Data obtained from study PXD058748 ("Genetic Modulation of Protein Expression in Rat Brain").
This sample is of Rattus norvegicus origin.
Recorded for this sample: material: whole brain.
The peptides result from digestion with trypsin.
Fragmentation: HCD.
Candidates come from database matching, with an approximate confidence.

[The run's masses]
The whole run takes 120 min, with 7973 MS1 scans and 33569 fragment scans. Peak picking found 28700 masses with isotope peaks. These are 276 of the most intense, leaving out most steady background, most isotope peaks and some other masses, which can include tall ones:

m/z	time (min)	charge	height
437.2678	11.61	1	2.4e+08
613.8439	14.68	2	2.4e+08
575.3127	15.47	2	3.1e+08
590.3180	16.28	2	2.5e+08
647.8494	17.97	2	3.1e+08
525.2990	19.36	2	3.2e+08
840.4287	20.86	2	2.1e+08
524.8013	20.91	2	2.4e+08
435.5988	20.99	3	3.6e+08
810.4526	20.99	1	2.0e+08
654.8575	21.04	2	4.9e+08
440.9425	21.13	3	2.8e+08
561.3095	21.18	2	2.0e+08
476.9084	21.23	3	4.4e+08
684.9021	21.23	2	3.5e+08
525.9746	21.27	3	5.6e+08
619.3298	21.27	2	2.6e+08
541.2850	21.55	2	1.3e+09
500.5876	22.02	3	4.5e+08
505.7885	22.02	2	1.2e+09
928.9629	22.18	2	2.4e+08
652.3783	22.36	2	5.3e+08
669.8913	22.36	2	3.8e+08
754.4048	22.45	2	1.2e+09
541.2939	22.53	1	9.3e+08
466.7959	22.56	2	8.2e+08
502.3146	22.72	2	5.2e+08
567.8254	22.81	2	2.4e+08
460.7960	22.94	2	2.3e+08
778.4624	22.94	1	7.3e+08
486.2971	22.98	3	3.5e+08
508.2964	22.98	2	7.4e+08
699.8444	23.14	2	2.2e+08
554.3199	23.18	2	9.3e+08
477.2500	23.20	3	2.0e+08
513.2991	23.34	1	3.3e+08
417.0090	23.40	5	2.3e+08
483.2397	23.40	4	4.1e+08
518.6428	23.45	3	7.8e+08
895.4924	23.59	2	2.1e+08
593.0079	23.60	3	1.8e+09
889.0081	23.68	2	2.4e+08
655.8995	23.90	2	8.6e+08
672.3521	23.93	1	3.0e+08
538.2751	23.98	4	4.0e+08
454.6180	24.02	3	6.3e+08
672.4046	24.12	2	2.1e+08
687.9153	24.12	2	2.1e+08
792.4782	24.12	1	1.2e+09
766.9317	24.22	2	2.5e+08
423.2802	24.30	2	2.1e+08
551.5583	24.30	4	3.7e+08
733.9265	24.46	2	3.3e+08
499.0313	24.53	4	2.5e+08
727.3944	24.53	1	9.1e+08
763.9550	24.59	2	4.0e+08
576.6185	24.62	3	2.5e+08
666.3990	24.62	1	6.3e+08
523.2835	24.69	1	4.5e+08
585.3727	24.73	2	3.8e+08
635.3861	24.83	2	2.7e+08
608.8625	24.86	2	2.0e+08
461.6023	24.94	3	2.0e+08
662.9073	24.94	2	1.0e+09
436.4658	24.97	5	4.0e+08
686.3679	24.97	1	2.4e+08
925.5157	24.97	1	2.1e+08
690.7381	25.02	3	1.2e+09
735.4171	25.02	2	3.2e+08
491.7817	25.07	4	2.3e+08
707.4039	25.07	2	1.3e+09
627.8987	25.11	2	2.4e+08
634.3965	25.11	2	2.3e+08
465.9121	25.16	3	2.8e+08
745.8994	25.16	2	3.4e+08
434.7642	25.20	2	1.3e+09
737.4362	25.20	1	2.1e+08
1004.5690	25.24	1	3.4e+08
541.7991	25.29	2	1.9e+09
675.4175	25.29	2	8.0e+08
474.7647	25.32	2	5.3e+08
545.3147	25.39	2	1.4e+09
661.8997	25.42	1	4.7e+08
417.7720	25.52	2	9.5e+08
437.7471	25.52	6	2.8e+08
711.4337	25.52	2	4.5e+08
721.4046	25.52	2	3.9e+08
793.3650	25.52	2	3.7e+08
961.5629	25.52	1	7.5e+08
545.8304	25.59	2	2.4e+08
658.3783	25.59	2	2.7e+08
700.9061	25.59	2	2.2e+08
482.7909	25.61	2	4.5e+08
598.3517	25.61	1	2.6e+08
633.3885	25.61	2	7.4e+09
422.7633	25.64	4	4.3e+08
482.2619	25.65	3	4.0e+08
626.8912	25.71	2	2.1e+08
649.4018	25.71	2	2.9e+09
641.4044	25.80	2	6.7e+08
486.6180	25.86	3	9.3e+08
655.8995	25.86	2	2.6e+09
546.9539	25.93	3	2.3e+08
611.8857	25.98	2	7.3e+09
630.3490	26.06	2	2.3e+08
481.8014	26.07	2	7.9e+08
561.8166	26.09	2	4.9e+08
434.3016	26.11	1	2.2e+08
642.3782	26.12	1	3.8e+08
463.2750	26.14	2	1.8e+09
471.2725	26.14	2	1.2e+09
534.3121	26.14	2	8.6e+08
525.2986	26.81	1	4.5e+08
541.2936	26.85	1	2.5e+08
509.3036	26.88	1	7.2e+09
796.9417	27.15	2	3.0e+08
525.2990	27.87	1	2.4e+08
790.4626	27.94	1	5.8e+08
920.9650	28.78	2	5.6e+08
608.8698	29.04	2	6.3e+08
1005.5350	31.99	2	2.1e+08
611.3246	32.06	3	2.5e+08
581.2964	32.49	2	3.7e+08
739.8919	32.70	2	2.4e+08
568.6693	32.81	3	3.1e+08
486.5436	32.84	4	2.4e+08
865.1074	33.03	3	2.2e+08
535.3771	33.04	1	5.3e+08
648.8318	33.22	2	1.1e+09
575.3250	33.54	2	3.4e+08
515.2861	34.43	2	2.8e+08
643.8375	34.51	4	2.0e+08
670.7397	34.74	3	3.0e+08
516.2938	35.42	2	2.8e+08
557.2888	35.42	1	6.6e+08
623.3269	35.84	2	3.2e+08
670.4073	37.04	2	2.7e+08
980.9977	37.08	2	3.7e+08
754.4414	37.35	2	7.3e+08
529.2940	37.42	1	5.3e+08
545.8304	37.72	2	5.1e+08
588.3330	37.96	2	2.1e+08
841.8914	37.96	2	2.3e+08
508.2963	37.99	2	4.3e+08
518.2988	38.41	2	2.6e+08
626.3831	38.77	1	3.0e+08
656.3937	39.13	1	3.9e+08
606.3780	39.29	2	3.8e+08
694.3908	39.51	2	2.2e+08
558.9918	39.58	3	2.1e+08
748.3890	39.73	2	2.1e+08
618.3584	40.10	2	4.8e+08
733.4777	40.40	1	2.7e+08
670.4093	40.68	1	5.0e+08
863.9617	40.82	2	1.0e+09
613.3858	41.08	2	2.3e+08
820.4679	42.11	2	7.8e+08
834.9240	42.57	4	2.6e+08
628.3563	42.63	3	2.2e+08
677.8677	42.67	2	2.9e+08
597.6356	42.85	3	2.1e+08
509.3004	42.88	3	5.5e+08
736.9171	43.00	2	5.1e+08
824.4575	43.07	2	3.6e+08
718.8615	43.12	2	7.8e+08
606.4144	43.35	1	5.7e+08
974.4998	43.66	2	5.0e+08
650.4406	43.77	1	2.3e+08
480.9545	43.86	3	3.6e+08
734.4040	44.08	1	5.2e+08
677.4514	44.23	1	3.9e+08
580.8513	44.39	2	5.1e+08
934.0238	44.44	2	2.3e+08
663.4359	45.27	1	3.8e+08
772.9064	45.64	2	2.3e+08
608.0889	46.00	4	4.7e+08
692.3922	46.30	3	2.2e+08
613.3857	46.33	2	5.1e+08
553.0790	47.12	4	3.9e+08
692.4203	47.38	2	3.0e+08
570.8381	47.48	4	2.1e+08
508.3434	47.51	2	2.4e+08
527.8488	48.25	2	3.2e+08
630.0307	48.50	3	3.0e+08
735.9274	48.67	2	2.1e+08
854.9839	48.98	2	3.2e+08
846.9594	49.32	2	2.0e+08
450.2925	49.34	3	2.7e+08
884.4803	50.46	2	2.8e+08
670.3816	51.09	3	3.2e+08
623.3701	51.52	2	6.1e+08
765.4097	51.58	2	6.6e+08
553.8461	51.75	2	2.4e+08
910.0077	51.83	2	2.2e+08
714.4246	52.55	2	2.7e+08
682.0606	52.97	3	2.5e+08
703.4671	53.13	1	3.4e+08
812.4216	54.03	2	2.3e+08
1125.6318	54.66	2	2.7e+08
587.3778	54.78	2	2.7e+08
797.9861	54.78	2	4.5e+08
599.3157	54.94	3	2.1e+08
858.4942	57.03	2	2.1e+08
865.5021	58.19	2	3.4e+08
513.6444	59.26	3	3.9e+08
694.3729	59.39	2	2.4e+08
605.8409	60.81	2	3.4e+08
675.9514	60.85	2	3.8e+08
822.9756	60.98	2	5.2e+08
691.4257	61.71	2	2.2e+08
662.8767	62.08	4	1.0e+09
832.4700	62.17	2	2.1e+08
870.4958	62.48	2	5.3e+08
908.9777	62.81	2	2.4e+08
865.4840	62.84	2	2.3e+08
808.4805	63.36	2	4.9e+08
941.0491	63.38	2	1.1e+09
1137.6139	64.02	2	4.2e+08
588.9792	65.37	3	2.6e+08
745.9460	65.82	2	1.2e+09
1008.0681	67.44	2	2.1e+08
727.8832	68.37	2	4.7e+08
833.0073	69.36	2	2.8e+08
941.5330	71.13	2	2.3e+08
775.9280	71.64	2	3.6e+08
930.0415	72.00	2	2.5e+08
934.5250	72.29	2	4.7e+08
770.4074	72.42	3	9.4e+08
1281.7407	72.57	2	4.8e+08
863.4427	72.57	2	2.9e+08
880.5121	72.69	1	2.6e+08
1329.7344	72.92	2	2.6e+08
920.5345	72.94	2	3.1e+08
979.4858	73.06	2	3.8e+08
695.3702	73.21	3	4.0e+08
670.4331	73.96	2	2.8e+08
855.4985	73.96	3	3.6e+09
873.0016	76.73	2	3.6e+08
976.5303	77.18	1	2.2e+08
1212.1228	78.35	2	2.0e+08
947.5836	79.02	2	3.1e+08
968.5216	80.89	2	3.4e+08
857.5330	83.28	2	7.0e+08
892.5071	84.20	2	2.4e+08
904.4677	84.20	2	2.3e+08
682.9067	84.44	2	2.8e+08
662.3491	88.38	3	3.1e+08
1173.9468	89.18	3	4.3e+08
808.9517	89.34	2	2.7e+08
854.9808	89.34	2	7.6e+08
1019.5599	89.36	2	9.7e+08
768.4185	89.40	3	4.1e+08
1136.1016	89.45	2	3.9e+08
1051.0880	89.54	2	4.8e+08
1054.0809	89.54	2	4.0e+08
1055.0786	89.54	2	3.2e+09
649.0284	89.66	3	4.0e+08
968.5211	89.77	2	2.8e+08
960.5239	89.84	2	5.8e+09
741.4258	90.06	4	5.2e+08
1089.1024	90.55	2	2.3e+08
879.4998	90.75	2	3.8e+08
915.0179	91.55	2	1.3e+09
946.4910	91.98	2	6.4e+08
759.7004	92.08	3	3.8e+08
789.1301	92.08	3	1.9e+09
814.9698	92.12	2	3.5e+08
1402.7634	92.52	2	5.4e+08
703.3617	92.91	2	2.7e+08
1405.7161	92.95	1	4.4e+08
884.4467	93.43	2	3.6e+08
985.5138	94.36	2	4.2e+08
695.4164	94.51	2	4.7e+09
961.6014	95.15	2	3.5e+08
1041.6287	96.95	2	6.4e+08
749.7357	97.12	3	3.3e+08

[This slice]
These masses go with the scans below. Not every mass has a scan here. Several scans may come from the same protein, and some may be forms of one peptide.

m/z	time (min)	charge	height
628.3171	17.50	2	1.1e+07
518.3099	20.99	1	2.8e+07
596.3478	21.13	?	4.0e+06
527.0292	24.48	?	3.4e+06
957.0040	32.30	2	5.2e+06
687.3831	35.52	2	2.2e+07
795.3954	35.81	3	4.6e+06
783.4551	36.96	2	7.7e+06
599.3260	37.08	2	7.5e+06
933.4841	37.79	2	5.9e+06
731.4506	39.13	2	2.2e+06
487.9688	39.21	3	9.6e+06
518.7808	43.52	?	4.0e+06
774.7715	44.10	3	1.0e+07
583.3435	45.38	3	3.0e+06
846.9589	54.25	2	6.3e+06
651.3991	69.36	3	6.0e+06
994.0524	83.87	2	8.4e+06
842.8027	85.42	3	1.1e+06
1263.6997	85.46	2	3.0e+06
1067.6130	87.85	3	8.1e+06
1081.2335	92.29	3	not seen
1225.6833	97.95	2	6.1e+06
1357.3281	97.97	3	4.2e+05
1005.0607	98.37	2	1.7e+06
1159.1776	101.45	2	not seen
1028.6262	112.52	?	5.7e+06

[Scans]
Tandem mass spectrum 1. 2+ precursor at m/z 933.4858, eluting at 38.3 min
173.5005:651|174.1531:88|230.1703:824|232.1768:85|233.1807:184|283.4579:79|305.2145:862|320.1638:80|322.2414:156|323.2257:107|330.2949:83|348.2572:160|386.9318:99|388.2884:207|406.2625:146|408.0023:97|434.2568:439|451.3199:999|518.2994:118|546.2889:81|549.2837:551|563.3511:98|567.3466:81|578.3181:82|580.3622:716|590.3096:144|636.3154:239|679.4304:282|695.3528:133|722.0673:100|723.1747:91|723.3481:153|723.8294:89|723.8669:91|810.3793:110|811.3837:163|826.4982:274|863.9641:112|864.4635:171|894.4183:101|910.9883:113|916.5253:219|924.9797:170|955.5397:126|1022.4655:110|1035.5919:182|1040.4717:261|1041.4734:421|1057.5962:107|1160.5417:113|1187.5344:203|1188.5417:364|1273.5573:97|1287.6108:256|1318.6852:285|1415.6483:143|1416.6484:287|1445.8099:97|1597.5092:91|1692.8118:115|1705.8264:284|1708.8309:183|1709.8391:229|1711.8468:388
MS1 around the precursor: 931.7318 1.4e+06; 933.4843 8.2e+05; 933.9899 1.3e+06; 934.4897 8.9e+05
Annotation: [(451.32, "y1"), (580.36, "y2"), (679.43, "y3"), (826.50, "y4"), (955.54, "y5"), (434.26, "b1"), (549.28, "b2"), (636.32, "b3"), (723.35, "b4"), (810.38, "b5"), (1040.47, "b7"), (1187.53, "b8"), (1415.65, "b10"), (1022.47, "b7-H2O"), (406.26, "a1"), (695.35, "a4"), (305.21, "whole tag")]
First choice: [TMTpro]-EDSSSTEFVEK[TMTpro] [almost certain]

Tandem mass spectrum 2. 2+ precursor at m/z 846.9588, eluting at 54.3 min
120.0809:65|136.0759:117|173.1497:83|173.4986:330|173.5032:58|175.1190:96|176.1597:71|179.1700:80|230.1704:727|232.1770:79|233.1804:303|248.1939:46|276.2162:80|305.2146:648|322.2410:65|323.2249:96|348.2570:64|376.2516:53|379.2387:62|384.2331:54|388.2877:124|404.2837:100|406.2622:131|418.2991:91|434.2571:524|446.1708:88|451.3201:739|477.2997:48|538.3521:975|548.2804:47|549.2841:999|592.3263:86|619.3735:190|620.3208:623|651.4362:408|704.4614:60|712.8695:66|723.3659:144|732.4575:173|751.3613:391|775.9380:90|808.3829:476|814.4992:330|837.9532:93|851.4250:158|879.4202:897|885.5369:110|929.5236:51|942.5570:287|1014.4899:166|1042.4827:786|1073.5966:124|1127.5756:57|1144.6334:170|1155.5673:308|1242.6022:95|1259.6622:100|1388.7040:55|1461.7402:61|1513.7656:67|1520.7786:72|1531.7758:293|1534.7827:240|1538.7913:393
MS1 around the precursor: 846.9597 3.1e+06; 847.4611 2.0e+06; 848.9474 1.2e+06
Annotation: [(451.32, "y1"), (538.35, "y2"), (651.44, "y3"), (814.50, "y4"), (885.54, "y5"), (942.56, "y6"), (1073.60, "y7"), (1144.63, "y8"), (1259.66, "y9"), (434.26, "b1"), (549.28, "b2"), (620.32, "b3"), (751.36, "b4"), (808.38, "b5"), (879.42, "b6"), (1042.48, "b7"), (1155.57, "b8"), (1242.60, "b9"), (406.26, "a1"), (592.33, "a3"), (723.37, "a4"), (851.43, "a6"), (1014.49, "a7"), (1127.58, "a8"), (837.95, "precursor-H2O 2+"), (136.08, "immonium Y"), (305.21, "whole tag")]
First choice: [TMTpro]-EDAMGAYISK[TMTpro] [almost certain]

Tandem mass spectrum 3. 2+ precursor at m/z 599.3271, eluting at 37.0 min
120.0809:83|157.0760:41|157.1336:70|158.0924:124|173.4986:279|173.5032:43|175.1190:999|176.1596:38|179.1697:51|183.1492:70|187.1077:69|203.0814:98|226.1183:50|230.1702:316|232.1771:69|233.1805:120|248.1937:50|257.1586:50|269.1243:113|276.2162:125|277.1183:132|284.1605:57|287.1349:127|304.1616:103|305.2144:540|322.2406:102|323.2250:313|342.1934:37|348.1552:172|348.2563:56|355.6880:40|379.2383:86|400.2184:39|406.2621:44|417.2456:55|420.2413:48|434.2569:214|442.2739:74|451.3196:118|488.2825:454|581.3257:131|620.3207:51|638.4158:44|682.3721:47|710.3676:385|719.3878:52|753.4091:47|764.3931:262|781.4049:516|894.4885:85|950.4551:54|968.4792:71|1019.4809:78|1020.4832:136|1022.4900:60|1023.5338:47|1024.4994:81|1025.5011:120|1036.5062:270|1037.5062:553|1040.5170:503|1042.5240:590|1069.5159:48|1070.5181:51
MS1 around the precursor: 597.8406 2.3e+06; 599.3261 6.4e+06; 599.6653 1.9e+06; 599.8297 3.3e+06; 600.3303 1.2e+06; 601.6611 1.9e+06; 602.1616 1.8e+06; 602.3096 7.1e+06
Annotation: [(175.12, "y1"), (304.16, "y2"), (417.25, "y3"), (488.28, "y4"), (764.39, "y6"), (434.26, "b1"), (581.33, "b2"), (710.37, "b3"), (781.40, "b4"), (894.49, "b5"), (1023.53, "b6"), (158.09, "y1-NH3"), (287.13, "y2-NH3"), (400.22, "y3-NH3"), (406.26, "a1"), (682.37, "a3"), (753.41, "a4"), (348.16, "int(FEA)"), (120.08, "immonium F"), (305.21, "whole tag")]
First choice: [TMTpro]-EFEAIER [almost certain]

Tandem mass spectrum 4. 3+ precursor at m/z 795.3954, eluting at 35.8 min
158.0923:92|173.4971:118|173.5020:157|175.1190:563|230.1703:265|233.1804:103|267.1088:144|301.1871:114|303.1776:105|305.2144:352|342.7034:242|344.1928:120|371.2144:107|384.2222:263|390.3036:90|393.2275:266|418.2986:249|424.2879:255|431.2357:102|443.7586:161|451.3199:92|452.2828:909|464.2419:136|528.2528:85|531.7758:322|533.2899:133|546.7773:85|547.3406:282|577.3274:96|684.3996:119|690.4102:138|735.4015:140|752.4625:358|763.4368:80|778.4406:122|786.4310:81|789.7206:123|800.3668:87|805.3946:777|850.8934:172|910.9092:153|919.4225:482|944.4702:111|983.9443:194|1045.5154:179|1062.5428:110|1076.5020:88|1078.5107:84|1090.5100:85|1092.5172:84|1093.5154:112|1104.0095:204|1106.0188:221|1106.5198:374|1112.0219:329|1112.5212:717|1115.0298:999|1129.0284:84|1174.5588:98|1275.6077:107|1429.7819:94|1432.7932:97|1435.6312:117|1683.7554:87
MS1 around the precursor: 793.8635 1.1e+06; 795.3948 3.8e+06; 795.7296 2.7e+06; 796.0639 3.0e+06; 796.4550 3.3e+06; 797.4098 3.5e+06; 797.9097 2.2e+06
Annotation: [(175.12, "y1"), (303.18, "y3"), (431.24, "y4"), (805.39, "y7"), (1062.54, "y9"), (531.78, "y9 2+"), (800.37, "y13 2+"), (850.89, "y14 2+"), (919.42, "y15 2+"), (983.94, "y16 2+"), (418.30, "b1"), (547.34, "b2"), (684.40, "b3"), (342.70, "b3 2+"), (393.23, "b4 2+"), (546.78, "b6 2+"), (158.09, "y1-NH3"), (528.25, "y5-NH3"), (944.47, "y8-NH3"), (1045.52, "y9-NH3"), (1174.56, "y10-NH3"), (1275.61, "y11-NH3"), (1435.63, "y12-NH3"), (1683.76, "y14-NH3"), (910.91, "y15-NH3 2+"), (384.22, "b4-H2O 2+"), (390.30, "a1"), (789.72, "precursor-NH3 3+"), (267.11, "int(EH)"), (305.21, "whole tag")]
First choice: [TMTpro]-LEHTFC[Carbamidomethyl]TETRPYNQGAR [almost certain]

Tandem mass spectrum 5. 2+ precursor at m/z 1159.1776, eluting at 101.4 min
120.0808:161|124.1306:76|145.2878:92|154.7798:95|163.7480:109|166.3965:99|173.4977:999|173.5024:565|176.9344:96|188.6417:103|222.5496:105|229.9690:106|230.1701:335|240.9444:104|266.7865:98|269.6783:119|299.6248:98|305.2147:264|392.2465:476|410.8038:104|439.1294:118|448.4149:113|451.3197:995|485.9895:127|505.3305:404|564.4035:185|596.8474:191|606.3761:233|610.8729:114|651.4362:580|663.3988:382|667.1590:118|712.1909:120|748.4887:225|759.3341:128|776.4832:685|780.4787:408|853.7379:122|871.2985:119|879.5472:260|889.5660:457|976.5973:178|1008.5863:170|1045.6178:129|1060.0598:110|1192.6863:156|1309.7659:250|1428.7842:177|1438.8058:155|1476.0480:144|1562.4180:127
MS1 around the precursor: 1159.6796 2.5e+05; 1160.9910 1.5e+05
Annotation: [(451.32, "y1"), (564.40, "y2"), (651.44, "y3"), (780.48, "y4"), (879.55, "y5"), (1008.59, "y6"), (1428.78, "y10"), (392.25, "b1"), (505.33, "b2"), (606.38, "b3"), (663.40, "b4"), (776.48, "b5"), (889.57, "b6"), (976.60, "b7"), (1309.77, "b10"), (1438.81, "b11"), (1045.62, "b8-H2O"), (1192.69, "b9-H2O"), (748.49, "a5"), (120.08, "immonium F"), (305.21, "whole tag")]
First choice: [TMTpro]-SLTGLLSSFVEVESIK[TMTpro] [almost certain]

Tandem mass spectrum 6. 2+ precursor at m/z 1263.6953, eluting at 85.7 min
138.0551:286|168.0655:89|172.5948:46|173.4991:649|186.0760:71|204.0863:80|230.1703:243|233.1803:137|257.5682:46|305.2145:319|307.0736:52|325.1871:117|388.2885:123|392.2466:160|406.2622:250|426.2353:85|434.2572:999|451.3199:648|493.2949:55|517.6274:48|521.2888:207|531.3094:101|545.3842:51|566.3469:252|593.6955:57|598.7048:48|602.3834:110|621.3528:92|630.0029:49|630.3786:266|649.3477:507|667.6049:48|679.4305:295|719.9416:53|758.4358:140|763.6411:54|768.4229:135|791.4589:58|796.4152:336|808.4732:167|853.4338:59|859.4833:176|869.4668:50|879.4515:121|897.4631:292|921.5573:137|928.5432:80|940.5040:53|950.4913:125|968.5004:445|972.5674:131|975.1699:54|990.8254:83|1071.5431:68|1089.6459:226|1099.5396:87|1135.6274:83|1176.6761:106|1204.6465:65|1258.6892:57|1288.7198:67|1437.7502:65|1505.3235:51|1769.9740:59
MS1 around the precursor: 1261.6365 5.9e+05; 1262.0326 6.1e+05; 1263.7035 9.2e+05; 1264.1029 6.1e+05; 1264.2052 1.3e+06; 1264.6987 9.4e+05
Annotation: [(451.32, "y1"), (566.35, "y2"), (679.43, "y3"), (808.47, "y4"), (921.56, "y5"), (1089.65, "y7"), (1176.68, "y8"), (434.26, "b1"), (531.31, "b2"), (630.38, "b3"), (758.44, "b4"), (859.48, "b5"), (972.57, "b6"), (1135.63, "b7"), (1437.75, "b10"), (940.50, "y14-NH3 2+"), (1204.65, "b8-H2O"), (406.26, "a1"), (602.38, "a3"), (325.19, "int(PVQ)"), (426.24, "int(PVQT)"), (305.21, "whole tag")]
First choice: [TMTpro]-EPVQTLYSQSPALELDK[TMTpro] [almost certain]

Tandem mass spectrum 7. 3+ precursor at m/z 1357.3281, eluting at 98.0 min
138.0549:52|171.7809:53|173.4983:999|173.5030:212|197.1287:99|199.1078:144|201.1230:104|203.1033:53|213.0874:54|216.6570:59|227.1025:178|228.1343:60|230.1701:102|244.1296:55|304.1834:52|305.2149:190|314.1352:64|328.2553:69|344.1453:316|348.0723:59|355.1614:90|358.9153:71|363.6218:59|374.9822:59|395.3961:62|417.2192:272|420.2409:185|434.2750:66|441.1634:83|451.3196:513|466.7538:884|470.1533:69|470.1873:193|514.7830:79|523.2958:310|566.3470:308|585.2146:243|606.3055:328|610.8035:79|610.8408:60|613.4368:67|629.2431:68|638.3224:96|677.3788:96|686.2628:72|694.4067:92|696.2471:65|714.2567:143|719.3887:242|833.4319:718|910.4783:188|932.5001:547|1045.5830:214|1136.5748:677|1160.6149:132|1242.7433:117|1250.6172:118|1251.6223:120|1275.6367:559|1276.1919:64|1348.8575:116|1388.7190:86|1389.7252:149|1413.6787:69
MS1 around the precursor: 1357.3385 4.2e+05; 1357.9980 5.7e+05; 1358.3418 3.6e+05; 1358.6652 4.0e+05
Annotation: [(451.32, "y1"), (566.35, "y2"), (694.41, "y3"), (910.48, "y5"), (1136.57, "y7"), (1250.62, "y8"), (1413.68, "y9"), (420.24, "b1"), (606.31, "b3"), (719.39, "b4"), (833.43, "b5"), (932.50, "b6"), (1045.58, "b7"), (1160.61, "b8"), (1275.64, "b9"), (1388.72, "b10"), (677.38, "y3-NH3"), (197.13, "int(VP)"), (199.11, "int(PE-CO)"), (227.10, "int(PE)"), (228.13, "int(LN)"), (314.14, "int(PES)"), (344.15, "int(LDD)"), (355.16, "int(PEQ)"), (470.19, "int(PEQD)"), (585.21, "int(PEQDD)"), (686.26, "int(PESEQD)"), (714.26, "int(PEQDDE)"), (305.21, "whole tag"), (1251.62, "y8 13C")]
First choice: [TMTpro]-DGELNVLDDILTEVPEQDDELYNPESEQDK[TMTpro] [almost certain]

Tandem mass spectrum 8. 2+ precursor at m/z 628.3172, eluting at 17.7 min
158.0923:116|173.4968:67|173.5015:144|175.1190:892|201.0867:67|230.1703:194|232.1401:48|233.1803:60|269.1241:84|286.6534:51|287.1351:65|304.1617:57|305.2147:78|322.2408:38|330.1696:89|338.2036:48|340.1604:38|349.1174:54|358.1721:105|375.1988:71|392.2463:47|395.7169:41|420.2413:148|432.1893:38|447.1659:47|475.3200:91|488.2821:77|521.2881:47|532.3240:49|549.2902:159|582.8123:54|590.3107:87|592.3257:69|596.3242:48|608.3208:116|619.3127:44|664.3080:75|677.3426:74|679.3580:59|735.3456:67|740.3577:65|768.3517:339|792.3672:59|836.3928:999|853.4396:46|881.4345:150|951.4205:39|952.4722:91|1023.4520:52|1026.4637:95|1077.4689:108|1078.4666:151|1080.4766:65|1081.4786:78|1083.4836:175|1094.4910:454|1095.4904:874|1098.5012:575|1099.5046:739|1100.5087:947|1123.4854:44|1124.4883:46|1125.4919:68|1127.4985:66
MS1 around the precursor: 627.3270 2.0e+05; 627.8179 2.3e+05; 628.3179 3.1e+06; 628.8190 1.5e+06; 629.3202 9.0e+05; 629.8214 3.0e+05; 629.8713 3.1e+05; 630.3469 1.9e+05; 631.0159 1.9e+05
Annotation: [(175.12, "y1"), (304.16, "y2"), (375.20, "y3"), (488.28, "y4"), (735.35, "y6"), (836.39, "y7"), (420.24, "b1"), (521.29, "b2"), (608.32, "b3"), (768.35, "b4"), (881.43, "b5"), (952.47, "b6"), (158.09, "y1-NH3"), (287.14, "y2-NH3"), (358.17, "y3-NH3"), (590.31, "b3-H2O"), (392.25, "a1"), (740.36, "a4"), (853.44, "a5"), (619.31, "precursor-H2O 2+"), (349.12, "int(TSC[Carbamidomethyl])"), (432.19, "int(SC[Carbamidomethyl]LA)"), (305.21, "whole tag")]
First choice: [TMTpro]-DTSC[Carbamidomethyl]LAER [almost certain]

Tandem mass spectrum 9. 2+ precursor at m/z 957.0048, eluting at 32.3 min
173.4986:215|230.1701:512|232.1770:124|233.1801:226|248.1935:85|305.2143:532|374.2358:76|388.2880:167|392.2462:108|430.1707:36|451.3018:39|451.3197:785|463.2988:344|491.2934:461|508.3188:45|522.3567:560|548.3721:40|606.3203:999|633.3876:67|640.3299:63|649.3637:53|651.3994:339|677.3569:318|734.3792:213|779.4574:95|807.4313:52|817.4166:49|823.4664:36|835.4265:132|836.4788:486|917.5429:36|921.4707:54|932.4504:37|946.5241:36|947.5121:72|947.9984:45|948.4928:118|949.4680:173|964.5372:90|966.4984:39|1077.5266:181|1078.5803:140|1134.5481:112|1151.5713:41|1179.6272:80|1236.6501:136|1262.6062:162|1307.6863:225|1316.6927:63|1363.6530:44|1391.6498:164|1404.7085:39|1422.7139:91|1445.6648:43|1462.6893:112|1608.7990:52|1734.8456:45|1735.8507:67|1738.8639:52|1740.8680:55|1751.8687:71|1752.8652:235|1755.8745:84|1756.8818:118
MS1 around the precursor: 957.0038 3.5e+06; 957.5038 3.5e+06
Annotation: [(451.32, "y1"), (522.36, "y2"), (651.40, "y3"), (779.46, "y4"), (836.48, "y5"), (964.54, "y6"), (1078.58, "y7"), (1179.63, "y8"), (1236.65, "y9"), (1307.69, "y10"), (1422.71, "y11"), (491.29, "b1"), (606.32, "b2"), (677.36, "b3"), (734.38, "b4"), (835.43, "b5"), (949.47, "b6"), (1077.53, "b7"), (1134.55, "b8"), (1262.61, "b9"), (1391.65, "b10"), (1462.69, "b11"), (633.39, "y3-H2O"), (946.52, "y6-H2O"), (947.51, "y6-NH3"), (1404.71, "y11-H2O"), (817.42, "b5-H2O"), (932.45, "b6-NH3"), (1445.66, "b11-NH3"), (463.30, "a1"), (649.36, "a3"), (807.43, "a5"), (921.47, "a6"), (1363.65, "a10"), (948.00, "precursor-H2O 2+"), (948.49, "precursor-NH3 2+"), (305.21, "whole tag")]
First choice: [TMTpro]-WDAGTNQGQEAK[TMTpro] [almost certain]

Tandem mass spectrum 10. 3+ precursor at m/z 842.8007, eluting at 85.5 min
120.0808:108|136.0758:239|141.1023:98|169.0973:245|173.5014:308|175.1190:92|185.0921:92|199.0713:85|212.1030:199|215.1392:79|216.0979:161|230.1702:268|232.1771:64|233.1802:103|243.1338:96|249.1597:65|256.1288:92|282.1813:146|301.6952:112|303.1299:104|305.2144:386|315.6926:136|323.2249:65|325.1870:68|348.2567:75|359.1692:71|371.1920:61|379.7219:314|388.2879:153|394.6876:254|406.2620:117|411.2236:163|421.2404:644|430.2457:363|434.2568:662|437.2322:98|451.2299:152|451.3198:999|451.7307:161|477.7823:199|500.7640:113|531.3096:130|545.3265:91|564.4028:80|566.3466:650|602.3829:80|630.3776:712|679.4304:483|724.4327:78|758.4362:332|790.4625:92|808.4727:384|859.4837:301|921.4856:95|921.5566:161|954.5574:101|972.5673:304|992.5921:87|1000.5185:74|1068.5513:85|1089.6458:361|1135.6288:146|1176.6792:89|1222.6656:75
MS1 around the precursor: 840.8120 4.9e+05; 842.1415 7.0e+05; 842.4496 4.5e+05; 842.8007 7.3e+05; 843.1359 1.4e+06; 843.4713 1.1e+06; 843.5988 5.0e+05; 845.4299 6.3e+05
The same neutral mass as scan 6, at another charge and at about the same time. Recurring here: scan 6's b7, y1, y2, y3, y4, y5, y7 and y8.
Annotation: [(451.32, "y1"), (566.35, "y2"), (679.43, "y3"), (808.47, "y4"), (921.56, "y5"), (992.59, "y6"), (1089.65, "y7"), (545.33, "y7 2+"), (1176.68, "y8"), (434.26, "b1"), (531.31, "b2"), (630.38, "b3"), (758.44, "b4"), (859.48, "b5"), (972.57, "b6"), (1135.63, "b7"), (1222.67, "b8"), (790.46, "y4-H2O"), (954.56, "b6-H2O"), (406.26, "a1"), (602.38, "a3"), (141.10, "int(PA-CO)"), (169.10, "int(PA)"), (185.09, "int(SP)"), (215.14, "int(TL)"), (216.10, "int(SQ)"), (243.13, "int(LE)"), (256.13, "int(SPA)"), (282.18, "int(PAL)"), (303.13, "int(SQS)"), (325.19, "int(PVQ)"), (411.22, "int(PALE)"), (136.08, "immonium Y"), (305.21, "whole tag")]
First choice: [TMTpro]-EPVQTLYSQSPALELDK[TMTpro] [almost certain]

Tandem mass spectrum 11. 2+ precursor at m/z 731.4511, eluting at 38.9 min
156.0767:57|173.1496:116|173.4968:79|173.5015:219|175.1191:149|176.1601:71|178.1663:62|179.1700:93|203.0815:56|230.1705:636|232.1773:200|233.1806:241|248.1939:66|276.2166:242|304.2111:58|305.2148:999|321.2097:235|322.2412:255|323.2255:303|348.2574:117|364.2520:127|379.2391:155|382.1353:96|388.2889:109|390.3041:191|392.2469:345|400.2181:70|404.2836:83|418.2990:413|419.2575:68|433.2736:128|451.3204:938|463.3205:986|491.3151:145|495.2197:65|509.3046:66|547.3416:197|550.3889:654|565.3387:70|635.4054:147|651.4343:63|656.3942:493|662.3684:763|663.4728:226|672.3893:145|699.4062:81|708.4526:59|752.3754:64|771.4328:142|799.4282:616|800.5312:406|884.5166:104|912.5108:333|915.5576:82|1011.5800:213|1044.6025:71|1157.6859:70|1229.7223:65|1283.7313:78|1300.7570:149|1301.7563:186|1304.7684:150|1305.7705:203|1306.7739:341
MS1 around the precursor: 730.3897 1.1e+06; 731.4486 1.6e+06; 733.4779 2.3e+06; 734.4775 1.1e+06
Annotation: [(451.32, "y1"), (550.39, "y2"), (663.47, "y3"), (800.53, "y4"), (915.56, "y5"), (1044.60, "y6"), (418.30, "b1"), (547.34, "b2"), (662.37, "b3"), (799.43, "b4"), (400.22, "b4 2+"), (912.51, "b5"), (1011.58, "b6"), (390.30, "a1"), (771.43, "a4"), (884.52, "a5"), (382.14, "int(EDH)"), (495.22, "int(EDHI)"), (305.21, "whole tag")]
First choice: [TMTpro]-IEDHIVK[TMTpro] [almost certain]

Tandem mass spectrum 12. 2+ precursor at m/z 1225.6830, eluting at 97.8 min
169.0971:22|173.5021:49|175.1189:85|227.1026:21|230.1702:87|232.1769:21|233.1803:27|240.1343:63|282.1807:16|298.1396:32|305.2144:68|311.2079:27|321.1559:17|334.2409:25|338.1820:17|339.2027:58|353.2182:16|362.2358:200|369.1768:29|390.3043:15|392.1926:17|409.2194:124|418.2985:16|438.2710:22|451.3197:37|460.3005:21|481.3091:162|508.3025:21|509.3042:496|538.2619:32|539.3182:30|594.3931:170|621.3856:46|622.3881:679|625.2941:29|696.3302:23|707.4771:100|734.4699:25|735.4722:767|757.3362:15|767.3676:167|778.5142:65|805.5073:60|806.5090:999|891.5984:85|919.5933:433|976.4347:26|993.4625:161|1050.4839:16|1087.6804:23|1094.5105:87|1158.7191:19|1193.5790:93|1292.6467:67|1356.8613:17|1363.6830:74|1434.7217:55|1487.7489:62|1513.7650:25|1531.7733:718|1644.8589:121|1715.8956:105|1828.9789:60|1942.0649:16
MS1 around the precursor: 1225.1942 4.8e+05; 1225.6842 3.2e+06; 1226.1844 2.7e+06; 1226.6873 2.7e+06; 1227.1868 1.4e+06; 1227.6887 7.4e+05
Annotation: [(175.12, "y1"), (338.18, "y2"), (409.22, "y3"), (538.26, "y4"), (625.29, "y5"), (696.33, "y6"), (767.37, "y7"), (993.46, "y9"), (1094.51, "y10"), (1193.58, "y11"), (1292.65, "y12"), (1363.68, "y13"), (1434.72, "y14"), (1531.77, "y15"), (1644.86, "y16"), (1715.90, "y17"), (1828.98, "y18"), (1942.06, "y19"), (362.24, "b1"), (509.30, "b2"), (622.39, "b3"), (735.47, "b4"), (806.51, "b5"), (919.59, "b6"), (1087.68, "b8"), (1158.72, "b9"), (1356.86, "b11"), (321.16, "y2-NH3"), (392.19, "y3-NH3"), (976.43, "y9-NH3"), (1513.77, "y15-H2O"), (334.24, "a1"), (481.31, "a2"), (594.39, "a3"), (707.48, "a4"), (778.51, "a5"), (891.60, "a6"), (169.10, "int(PA)"), (227.10, "int(PE)"), (240.13, "int(PAA)"), (282.18, "int(ALP)"), (298.14, "int(PEA)"), (339.20, "int(PAAV)"), (353.22, "int(ALPA)"), (369.18, "int(PEAA)"), (438.27, "int(PAAVV)"), (539.32, "int(PAAVVT)"), (305.21, "whole tag")]
First choice: [TMTpro]-GFLLALPAAVVTPEAASEAYR [almost certain]

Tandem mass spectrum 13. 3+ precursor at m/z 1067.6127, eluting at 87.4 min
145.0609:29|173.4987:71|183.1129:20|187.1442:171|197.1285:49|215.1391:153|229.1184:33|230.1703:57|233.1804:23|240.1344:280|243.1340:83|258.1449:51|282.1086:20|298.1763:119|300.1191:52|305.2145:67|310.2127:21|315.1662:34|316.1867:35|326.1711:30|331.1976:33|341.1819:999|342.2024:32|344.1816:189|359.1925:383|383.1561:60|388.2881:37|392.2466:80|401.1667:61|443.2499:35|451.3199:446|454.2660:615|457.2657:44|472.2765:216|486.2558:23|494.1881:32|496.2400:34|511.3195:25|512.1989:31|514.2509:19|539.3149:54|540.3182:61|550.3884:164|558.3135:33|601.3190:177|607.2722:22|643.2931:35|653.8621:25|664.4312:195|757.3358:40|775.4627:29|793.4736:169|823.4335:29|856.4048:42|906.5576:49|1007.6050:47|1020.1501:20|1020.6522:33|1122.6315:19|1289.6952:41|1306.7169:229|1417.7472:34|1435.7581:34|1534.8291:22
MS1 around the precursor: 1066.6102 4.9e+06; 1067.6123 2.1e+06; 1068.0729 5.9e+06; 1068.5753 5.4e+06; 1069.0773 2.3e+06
Annotation: [(451.32, "y1"), (550.39, "y2"), (664.43, "y3"), (793.47, "y4"), (906.56, "y5"), (1007.61, "y6"), (1122.63, "y7"), (1306.72, "y9"), (653.86, "y9 2+"), (1435.76, "y10"), (1534.83, "y11"), (775.46, "y4-H2O"), (1289.70, "y9-NH3"), (1417.75, "y10-H2O"), (823.43, "y12-H2O 2+"), (282.11, "int(PSD-H2O)"), (298.18, "int(TIT-H2O)"), (300.12, "int(PSD)"), (316.19, "int(TIT)"), (326.17, "int(VEP)"), (342.20, "int(LEV)"), (344.18, "int(TLE)"), (401.17, "int(PSDT)"), (443.25, "int(TLEV)"), (457.27, "int(ITLE)"), (514.25, "int(PSDTI)"), (643.29, "int(PSDTIE)"), (305.21, "whole tag")]
First choice: [TMTpro]-TLTGK[TMTpro]TITLEVEPSDTIENVK[TMTpro] [highly likely]

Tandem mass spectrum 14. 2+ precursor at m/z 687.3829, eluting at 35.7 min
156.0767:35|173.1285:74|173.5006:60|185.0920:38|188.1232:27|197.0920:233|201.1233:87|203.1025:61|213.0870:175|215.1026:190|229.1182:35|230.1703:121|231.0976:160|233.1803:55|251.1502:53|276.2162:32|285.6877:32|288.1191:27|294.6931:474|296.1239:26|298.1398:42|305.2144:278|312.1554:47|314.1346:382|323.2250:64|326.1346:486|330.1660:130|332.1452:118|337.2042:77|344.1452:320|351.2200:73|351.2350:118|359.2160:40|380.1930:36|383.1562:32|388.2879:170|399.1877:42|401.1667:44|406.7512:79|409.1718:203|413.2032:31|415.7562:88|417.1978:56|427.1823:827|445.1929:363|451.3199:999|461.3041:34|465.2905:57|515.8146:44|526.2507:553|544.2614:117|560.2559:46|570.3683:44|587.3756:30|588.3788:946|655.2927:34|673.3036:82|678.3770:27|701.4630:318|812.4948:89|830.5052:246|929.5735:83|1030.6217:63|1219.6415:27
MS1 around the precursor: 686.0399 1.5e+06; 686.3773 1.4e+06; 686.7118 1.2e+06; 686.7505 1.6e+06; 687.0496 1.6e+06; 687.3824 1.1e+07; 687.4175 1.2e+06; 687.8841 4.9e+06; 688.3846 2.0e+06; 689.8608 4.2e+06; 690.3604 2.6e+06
Annotation: [(451.32, "y1"), (588.38, "y2"), (701.46, "y3"), (830.51, "y4"), (415.76, "y4 2+"), (929.57, "y5"), (465.29, "y5 2+"), (1030.62, "y6"), (515.81, "y6 2+"), (215.10, "b2"), (344.15, "b3"), (445.19, "b4"), (544.26, "b5"), (673.30, "b6"), (570.37, "y2-H2O"), (812.49, "y4-H2O"), (406.75, "y4-H2O 2+"), (197.09, "b2-H2O"), (326.13, "b3-H2O"), (427.18, "b4-H2O"), (526.25, "b5-H2O"), (655.29, "b6-H2O"), (417.20, "a4"), (678.38, "precursor-H2O 2+"), (173.13, "int(TV-CO)"), (201.12, "int(TV)"), (203.10, "int(TE-CO)"), (213.09, "int(TE-H2O)"), (229.12, "int(VE)"), (231.10, "int(TE)"), (251.15, "int(LH)"), (312.16, "int(ETV-H2O)"), (314.13, "int(TET-H2O)"), (330.17, "int(ETV)"), (332.15, "int(TET)"), (380.19, "int(ELH)"), (305.21, "whole tag")]
First choice: [Acetyl]-ATETVELHK[TMTpro] [almost certain]

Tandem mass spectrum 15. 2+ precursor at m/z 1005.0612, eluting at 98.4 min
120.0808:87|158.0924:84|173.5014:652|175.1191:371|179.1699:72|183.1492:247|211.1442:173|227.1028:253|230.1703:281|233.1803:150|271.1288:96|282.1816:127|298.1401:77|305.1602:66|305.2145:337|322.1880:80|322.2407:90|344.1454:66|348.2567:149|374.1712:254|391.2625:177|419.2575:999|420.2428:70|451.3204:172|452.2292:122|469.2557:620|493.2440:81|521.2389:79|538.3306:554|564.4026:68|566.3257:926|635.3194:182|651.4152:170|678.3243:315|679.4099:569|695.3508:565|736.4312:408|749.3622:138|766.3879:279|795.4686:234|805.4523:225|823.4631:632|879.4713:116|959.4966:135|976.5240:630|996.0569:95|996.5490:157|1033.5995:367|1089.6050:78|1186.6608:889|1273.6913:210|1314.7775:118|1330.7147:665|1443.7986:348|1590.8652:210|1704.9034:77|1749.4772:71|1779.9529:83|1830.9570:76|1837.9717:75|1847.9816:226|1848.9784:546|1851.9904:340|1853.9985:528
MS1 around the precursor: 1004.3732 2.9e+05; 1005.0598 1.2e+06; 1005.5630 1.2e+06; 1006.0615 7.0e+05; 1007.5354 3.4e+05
Annotation: [(175.12, "y1"), (322.19, "y2"), (469.26, "y3"), (695.35, "y5"), (766.39, "y6"), (879.47, "y7"), (976.52, "y8"), (1089.61, "y9"), (1186.66, "y10"), (1273.69, "y11"), (1330.71, "y12"), (1443.80, "y13"), (1590.87, "y14"), (419.26, "b1"), (566.33, "b2"), (679.41, "b3"), (736.43, "b4"), (823.46, "b5"), (1033.60, "b7"), (1314.78, "b10"), (158.09, "y1-NH3"), (305.16, "y2-NH3"), (452.23, "y3-NH3"), (678.32, "y5-NH3"), (749.36, "y6-NH3"), (959.50, "y8-NH3"), (805.45, "b5-H2O"), (391.26, "a1"), (538.33, "a2"), (651.42, "a3"), (795.47, "a5"), (996.06, "precursor-H2O 2+"), (996.55, "precursor-NH3 2+"), (183.15, "int(PL-CO)"), (211.14, "int(PL)"), (227.10, "int(PE)"), (282.18, "int(PLA)"), (298.14, "int(APE)"), (374.17, "int(PEF)"), (521.24, "int(PEFF)"), (120.08, "immonium F"), (305.21, "whole tag")]
First choice: [TMTpro]-NFLGSPLPLAPEFFR [almost certain]

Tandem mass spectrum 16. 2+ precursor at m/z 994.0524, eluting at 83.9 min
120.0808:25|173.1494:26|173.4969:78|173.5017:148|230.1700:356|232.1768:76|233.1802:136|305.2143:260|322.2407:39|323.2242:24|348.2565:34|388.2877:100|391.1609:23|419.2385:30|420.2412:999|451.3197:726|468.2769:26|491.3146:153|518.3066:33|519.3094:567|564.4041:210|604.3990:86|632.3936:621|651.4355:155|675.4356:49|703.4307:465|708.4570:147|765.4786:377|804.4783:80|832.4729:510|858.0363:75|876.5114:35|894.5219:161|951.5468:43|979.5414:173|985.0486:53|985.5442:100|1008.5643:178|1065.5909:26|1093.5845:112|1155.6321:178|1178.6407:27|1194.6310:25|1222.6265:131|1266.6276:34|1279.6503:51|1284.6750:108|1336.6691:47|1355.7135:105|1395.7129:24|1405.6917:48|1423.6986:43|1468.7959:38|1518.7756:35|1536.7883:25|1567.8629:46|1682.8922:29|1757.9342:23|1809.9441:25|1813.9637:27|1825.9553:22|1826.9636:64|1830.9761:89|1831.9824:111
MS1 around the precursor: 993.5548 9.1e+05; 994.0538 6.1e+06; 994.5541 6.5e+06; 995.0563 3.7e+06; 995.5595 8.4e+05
Annotation: [(451.32, "y1"), (564.40, "y2"), (651.44, "y3"), (708.46, "y4"), (765.48, "y5"), (894.52, "y6"), (1008.56, "y7"), (1155.63, "y8"), (1284.68, "y9"), (1355.71, "y10"), (1468.80, "y11"), (1567.86, "y12"), (420.24, "b1"), (519.31, "b2"), (632.39, "b3"), (703.43, "b4"), (832.47, "b5"), (979.54, "b6"), (1093.58, "b7"), (1222.63, "b8"), (1279.65, "b9"), (1336.67, "b10"), (1423.70, "b11"), (1536.79, "b12"), (876.51, "y6-H2O"), (1405.69, "b11-H2O"), (1518.78, "b12-H2O"), (491.31, "a2"), (604.40, "a3"), (675.44, "a4"), (804.48, "a5"), (951.55, "a6"), (1065.59, "a7"), (1194.63, "a8"), (1395.71, "a11"), (985.05, "precursor-H2O 2+"), (985.54, "precursor-NH3 2+"), (391.16, "int(EFN)"), (120.08, "immonium F"), (305.21, "whole tag")]
First choice: [TMTpro]-DVLAEFNEGGSLK[TMTpro] [almost certain]

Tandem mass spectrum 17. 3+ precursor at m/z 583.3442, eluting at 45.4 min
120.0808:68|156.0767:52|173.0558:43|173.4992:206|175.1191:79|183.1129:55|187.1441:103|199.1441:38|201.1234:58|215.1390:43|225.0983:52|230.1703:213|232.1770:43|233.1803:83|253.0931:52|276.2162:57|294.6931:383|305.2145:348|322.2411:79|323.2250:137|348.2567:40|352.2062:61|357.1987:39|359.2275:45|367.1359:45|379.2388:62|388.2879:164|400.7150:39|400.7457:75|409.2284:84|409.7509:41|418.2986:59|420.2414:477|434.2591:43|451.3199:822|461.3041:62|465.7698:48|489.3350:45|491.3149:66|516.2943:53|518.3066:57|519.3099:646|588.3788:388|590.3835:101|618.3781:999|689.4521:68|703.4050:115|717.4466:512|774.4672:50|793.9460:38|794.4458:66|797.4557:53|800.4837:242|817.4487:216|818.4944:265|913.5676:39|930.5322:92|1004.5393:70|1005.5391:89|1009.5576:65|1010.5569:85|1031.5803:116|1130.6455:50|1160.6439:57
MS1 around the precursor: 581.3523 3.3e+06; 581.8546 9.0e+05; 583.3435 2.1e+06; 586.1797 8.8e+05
Annotation: [(451.32, "y1"), (588.38, "y2"), (294.69, "y2 2+"), (703.41, "y3"), (352.21, "y3 2+"), (817.45, "y4"), (409.23, "y4 2+"), (930.53, "y5"), (465.77, "y5 2+"), (1031.58, "y6"), (516.29, "y6 2+"), (1130.65, "y7"), (420.24, "b1"), (519.31, "b2"), (618.38, "b3"), (717.45, "b4"), (818.49, "b5"), (1160.64, "b8"), (400.72, "y4-NH3 2+"), (800.48, "b5-H2O"), (913.57, "b6-H2O"), (491.31, "a2"), (590.38, "a3"), (689.45, "a4"), (183.11, "int(VT-H2O)"), (187.14, "int(TI-CO)"), (199.14, "int(VV)"), (201.12, "int(VT)"), (215.14, "int(TI)"), (225.10, "int(DH-CO)"), (253.09, "int(DH)"), (367.14, "int(NDH)"), (305.21, "whole tag")]
First choice: [TMTpro]-DVVVTINDHK[TMTpro] [almost certain]

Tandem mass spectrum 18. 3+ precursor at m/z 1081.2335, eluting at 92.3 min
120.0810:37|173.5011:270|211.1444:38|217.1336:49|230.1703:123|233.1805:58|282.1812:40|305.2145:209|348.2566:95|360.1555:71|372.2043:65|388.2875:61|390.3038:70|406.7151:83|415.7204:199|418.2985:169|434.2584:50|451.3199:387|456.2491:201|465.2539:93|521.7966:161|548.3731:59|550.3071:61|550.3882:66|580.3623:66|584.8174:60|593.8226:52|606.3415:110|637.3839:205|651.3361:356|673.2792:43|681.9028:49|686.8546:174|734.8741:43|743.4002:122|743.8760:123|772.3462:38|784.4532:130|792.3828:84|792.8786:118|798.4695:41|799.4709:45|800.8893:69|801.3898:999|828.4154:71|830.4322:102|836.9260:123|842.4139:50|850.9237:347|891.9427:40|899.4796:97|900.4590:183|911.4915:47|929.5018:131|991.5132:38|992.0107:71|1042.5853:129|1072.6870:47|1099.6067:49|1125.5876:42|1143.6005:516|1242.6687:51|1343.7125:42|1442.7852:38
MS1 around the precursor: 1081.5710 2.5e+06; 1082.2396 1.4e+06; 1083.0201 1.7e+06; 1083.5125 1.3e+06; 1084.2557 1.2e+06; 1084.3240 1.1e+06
Annotation: [(451.32, "y1"), (580.36, "y2"), (637.38, "y3"), (784.45, "y4"), (899.48, "y5"), (1143.60, "y7"), (1242.67, "y8"), (1343.71, "y9"), (1442.79, "y10"), (434.26, "b1"), (606.34, "b3"), (743.40, "b4"), (372.20, "b4 2+"), (830.43, "b5"), (415.72, "b5 2+"), (929.50, "b6"), (465.25, "b6 2+"), (1042.59, "b7"), (521.80, "b7 2+"), (1099.61, "b8"), (550.31, "b8 2+"), (593.82, "b9 2+"), (651.34, "b10 2+"), (686.85, "b11 2+"), (743.88, "b12 2+"), (801.39, "b13 2+"), (850.92, "b14 2+"), (900.46, "b15 2+"), (1125.59, "y7-H2O"), (406.72, "b5-H2O 2+"), (911.49, "b6-H2O"), (456.25, "b6-H2O 2+"), (584.82, "b9-H2O 2+"), (734.87, "b12-H2O 2+"), (792.38, "b13-H2O 2+"), (792.88, "b13-NH3 2+"), (842.41, "b14-NH3 2+"), (891.94, "b15-NH3 2+"), (991.51, "b17-H2O 2+"), (992.01, "b17-NH3 2+"), (360.16, "int(PFD)"), (120.08, "immonium F"), (305.21, "whole tag")]
First choice: [TMTpro]-ETAHSVLGSDANDVVVTVPFDFGEK[TMTpro] [almost certain]

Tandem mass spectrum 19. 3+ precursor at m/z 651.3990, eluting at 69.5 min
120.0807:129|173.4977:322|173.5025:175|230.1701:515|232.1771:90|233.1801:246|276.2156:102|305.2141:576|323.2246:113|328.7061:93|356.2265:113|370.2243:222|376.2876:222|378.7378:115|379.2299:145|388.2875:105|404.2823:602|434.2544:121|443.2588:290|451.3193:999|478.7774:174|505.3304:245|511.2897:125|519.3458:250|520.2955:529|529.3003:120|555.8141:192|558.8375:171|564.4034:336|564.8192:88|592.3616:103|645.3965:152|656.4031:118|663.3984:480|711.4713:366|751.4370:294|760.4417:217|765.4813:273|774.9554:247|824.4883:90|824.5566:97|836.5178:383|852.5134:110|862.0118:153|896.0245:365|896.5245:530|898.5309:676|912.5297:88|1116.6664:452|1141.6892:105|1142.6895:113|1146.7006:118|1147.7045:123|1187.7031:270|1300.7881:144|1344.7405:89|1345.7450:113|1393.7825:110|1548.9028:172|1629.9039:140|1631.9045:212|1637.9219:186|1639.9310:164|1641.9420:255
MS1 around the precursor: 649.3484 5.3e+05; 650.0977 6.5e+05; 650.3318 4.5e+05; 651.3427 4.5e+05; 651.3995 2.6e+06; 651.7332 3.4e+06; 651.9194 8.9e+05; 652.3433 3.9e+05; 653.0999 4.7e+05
Annotation: [(451.32, "y1"), (564.40, "y2"), (711.47, "y3"), (824.56, "y4"), (519.35, "b2"), (656.40, "b3"), (328.71, "b3 2+"), (379.23, "b4 2+"), (443.26, "b5 2+"), (478.78, "b6 2+"), (529.30, "b7 2+"), (564.82, "b8 2+"), (751.44, "b11 2+"), (370.22, "b4-H2O 2+"), (434.25, "b5-H2O 2+"), (520.30, "b7-H2O 2+"), (555.81, "b8-H2O 2+"), (645.40, "precursor-H2O 3+"), (120.08, "immonium F"), (305.21, "whole tag")]
First choice: [TMTpro]-TLHTQATALFIK[TMTpro] [almost certain]

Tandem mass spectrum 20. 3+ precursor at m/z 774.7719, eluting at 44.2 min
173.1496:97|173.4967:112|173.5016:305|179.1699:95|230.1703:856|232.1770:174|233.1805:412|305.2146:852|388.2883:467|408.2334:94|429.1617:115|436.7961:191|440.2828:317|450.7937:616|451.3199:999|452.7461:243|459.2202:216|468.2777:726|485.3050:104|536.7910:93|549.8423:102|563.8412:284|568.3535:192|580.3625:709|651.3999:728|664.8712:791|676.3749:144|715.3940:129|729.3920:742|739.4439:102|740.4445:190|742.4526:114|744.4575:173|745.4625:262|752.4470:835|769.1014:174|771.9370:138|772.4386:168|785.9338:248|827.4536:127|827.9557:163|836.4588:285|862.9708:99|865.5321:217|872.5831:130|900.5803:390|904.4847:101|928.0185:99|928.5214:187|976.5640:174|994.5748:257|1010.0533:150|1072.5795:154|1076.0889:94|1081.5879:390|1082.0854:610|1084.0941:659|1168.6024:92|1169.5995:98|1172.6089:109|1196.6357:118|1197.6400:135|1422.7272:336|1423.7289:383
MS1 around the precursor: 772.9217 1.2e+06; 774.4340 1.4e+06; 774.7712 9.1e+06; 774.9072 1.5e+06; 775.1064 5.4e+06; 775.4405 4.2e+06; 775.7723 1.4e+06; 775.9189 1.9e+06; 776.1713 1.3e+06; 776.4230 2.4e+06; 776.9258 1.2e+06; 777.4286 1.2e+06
Annotation: [(451.32, "y1"), (580.36, "y2"), (651.40, "y3"), (752.45, "y4"), (865.53, "y5"), (994.57, "y6"), (1196.64, "y8"), (1422.73, "y10"), (928.02, "y11 2+"), (468.28, "b1"), (900.58, "b2"), (450.79, "b2 2+"), (563.84, "b4 2+"), (664.87, "b6 2+"), (729.39, "b7 2+"), (785.93, "b8 2+"), (836.46, "b9 2+"), (976.56, "y6-H2O"), (827.45, "b9-H2O 2+"), (862.97, "b10-H2O 2+"), (440.28, "a1"), (872.58, "a2"), (769.10, "precursor-NH3 3+"), (429.16, "int(PESD)"), (305.21, "whole tag"), (827.96, "b9-H2O 2+ 13C"), (928.52, "y11 2+ 13C"), (1197.64, "y8 13C"), (1423.73, "y10 13C")]
First choice: [TMTpro]-YK[TMTpro]PESDELTAEK[TMTpro] [almost certain]

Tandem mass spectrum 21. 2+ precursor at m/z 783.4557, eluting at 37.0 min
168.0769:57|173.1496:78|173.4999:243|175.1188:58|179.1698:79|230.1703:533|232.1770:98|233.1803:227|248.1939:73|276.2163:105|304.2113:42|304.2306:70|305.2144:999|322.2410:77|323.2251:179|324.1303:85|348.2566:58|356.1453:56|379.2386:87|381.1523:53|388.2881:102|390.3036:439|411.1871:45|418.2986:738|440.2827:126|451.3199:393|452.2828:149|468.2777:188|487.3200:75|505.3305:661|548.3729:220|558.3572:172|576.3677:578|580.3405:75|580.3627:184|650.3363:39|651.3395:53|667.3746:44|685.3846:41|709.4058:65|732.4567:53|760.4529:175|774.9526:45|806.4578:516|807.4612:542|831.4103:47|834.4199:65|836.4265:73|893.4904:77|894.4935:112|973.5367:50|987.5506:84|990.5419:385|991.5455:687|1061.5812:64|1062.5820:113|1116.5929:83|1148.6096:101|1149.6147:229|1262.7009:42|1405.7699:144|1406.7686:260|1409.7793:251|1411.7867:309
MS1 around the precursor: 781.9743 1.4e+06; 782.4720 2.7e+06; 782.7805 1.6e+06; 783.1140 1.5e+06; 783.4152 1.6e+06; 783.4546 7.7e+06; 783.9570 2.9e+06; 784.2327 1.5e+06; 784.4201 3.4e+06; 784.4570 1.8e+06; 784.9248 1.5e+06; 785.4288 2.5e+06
Annotation: [(451.32, "y1"), (580.36, "y2"), (709.41, "y3"), (806.46, "y4"), (893.49, "y5"), (990.54, "y6"), (1061.58, "y7"), (1148.61, "y8"), (418.30, "b1"), (505.33, "b2"), (576.37, "b3"), (760.45, "b5"), (487.32, "b2-H2O"), (558.36, "b3-H2O"), (390.30, "a1"), (548.37, "a3"), (732.46, "a5"), (356.15, "int(PEE)"), (411.19, "int(PSPE)"), (305.21, "whole tag")]
First choice: [TMTpro]-ISAPSPEEK[TMTpro] [almost certain]

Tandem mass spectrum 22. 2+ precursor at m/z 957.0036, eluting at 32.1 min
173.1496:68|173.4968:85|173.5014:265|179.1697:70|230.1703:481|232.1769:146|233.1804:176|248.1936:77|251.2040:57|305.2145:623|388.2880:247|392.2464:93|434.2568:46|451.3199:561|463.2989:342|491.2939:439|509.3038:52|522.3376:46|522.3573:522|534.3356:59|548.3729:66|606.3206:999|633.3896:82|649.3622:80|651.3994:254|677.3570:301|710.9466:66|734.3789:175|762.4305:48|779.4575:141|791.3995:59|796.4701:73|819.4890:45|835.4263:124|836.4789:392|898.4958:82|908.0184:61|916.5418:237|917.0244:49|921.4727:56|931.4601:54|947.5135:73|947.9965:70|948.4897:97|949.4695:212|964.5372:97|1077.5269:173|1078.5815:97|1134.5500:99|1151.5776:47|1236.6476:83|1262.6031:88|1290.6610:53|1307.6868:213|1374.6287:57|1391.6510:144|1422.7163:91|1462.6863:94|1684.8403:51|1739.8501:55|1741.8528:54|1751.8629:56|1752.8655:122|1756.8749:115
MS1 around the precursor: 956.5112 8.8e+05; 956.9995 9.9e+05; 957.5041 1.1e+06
The same precursor as scan 9 and at about the same time. Shared peaks include that scan's y3, y4, y5, y6, y7, y9, y10 and y11.
Annotation: [(451.32, "y1"), (522.36, "y2"), (651.40, "y3"), (779.46, "y4"), (836.48, "y5"), (964.54, "y6"), (1078.58, "y7"), (1236.65, "y9"), (1307.69, "y10"), (1422.72, "y11"), (491.29, "b1"), (606.32, "b2"), (677.36, "b3"), (734.38, "b4"), (835.43, "b5"), (949.47, "b6"), (1077.53, "b7"), (1134.55, "b8"), (1262.60, "b9"), (1391.65, "b10"), (1462.69, "b11"), (633.39, "y3-H2O"), (762.43, "y4-NH3"), (947.51, "y6-NH3"), (1290.66, "y10-NH3"), (931.46, "b6-H2O"), (1374.63, "b10-NH3"), (463.30, "a1"), (649.36, "a3"), (921.47, "a6"), (948.00, "precursor-H2O 2+"), (948.49, "precursor-NH3 2+"), (305.21, "whole tag")]
First choice: [TMTpro]-WDAGTNQGQEAK[TMTpro] [almost certain]

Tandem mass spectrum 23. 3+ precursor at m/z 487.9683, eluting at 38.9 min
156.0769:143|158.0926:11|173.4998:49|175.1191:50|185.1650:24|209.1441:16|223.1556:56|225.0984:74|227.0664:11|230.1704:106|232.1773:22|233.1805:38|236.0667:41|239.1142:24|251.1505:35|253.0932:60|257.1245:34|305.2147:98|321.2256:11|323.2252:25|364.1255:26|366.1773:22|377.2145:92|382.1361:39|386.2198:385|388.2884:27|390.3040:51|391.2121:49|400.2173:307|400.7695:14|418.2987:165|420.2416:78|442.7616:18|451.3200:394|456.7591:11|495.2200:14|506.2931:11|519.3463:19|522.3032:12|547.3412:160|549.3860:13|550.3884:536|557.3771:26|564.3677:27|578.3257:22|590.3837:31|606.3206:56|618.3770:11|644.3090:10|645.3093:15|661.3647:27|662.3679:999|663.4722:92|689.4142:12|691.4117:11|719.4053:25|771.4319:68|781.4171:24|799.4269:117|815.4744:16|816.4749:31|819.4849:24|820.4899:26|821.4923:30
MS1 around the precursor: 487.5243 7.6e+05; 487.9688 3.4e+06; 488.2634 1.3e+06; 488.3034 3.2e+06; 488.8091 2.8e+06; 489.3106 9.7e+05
The same neutral mass as scan 11, at another charge and at about the same time. Shared peaks include that scan's b1, b2, b3, b4, b4 2+, y1, y2 and y3.
Annotation: [(451.32, "y1"), (550.39, "y2"), (663.47, "y3"), (400.77, "y4 2+"), (418.30, "b1"), (547.34, "b2"), (662.37, "b3"), (799.43, "b4"), (400.22, "b4 2+"), (456.76, "b5 2+"), (506.29, "b6 2+"), (781.42, "b4-H2O"), (391.21, "b4-H2O 2+"), (390.30, "a1"), (519.35, "a2"), (771.43, "a4"), (223.16, "int(HI-CO)"), (225.10, "int(DH-CO)"), (251.15, "int(HI)"), (253.09, "int(DH)"), (364.13, "int(EDH-H2O)"), (366.18, "int(DHI)"), (382.14, "int(EDH)"), (495.22, "int(EDHI)"), (305.21, "whole tag")]
First choice: [TMTpro]-IEDHIVK[TMTpro] [almost certain]

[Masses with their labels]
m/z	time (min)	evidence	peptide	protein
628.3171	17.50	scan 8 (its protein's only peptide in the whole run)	[TMTpro]-DTSC[Carbamidomethyl]LAER	Cnpy3 (rests on one peptide)
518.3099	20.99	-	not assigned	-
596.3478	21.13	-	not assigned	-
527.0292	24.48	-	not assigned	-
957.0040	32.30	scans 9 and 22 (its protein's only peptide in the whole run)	[TMTpro]-WDAGTNQGQEAK[TMTpro]	Washc2 (rests on one peptide)
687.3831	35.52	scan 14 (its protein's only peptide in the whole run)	[Acetyl]-ATETVELHK[TMTpro]	Sarnp (rests on one peptide)
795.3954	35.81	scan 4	[TMTpro]-LEHTFC[Carbamidomethyl]TETRPYNQGAR	Mri1
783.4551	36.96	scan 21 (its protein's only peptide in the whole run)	[TMTpro]-ISAPSPEEK[TMTpro]	Cyth3 (rests on one peptide)
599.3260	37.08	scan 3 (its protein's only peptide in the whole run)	[TMTpro]-EFEAIER	Cpsf1 (rests on one peptide)
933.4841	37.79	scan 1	[TMTpro]-EDSSSTEFVEK[TMTpro]	Snx2
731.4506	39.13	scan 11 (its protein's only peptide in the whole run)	[TMTpro]-IEDHIVK[TMTpro]	Ide (rests on one peptide)
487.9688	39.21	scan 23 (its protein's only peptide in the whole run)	[TMTpro]-IEDHIVK[TMTpro]	Ide (rests on one peptide)
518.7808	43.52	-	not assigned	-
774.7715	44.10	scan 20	[TMTpro]-YK[TMTpro]PESDELTAEK[TMTpro]	P4hb
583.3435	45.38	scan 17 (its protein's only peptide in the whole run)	[TMTpro]-DVVVTINDHK[TMTpro]	Ptprc (rests on one peptide)
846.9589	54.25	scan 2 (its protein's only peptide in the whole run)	[TMTpro]-EDAMGAYISK[TMTpro]	Acbd7 (rests on one peptide)
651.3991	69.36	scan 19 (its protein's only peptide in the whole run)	[TMTpro]-TLHTQATALFIK[TMTpro]	Them4 (rests on one peptide)
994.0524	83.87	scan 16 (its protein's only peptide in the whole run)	[TMTpro]-DVLAEFNEGGSLK[TMTpro]	Dgkg (rests on one peptide)
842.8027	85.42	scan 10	[TMTpro]-EPVQTLYSQSPALELDK[TMTpro]	Nrbp1
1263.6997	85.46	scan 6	[TMTpro]-EPVQTLYSQSPALELDK[TMTpro]	Nrbp1
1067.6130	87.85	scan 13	[TMTpro]-TLTGK[TMTpro]TITLEVEPSDTIENVK[TMTpro]	Uba52 (or a close relative)
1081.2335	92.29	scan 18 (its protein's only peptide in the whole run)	[TMTpro]-ETAHSVLGSDANDVVVTVPFDFGEK[TMTpro]	Hspa14 (rests on one peptide)
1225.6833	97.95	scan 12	[TMTpro]-GFLLALPAAVVTPEAASEAYR	Pik3r2
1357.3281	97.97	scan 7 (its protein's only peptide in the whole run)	[TMTpro]-DGELNVLDDILTEVPEQDDELYNPESEQDK[TMTpro]	Ythdc1 (rests on one peptide)
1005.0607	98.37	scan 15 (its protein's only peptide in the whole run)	[TMTpro]-NFLGSPLPLAPEFFR	Brinp3 (rests on one peptide)
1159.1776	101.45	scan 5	[TMTpro]-SLTGLLSSFVEVESIK[TMTpro]	Ubr4
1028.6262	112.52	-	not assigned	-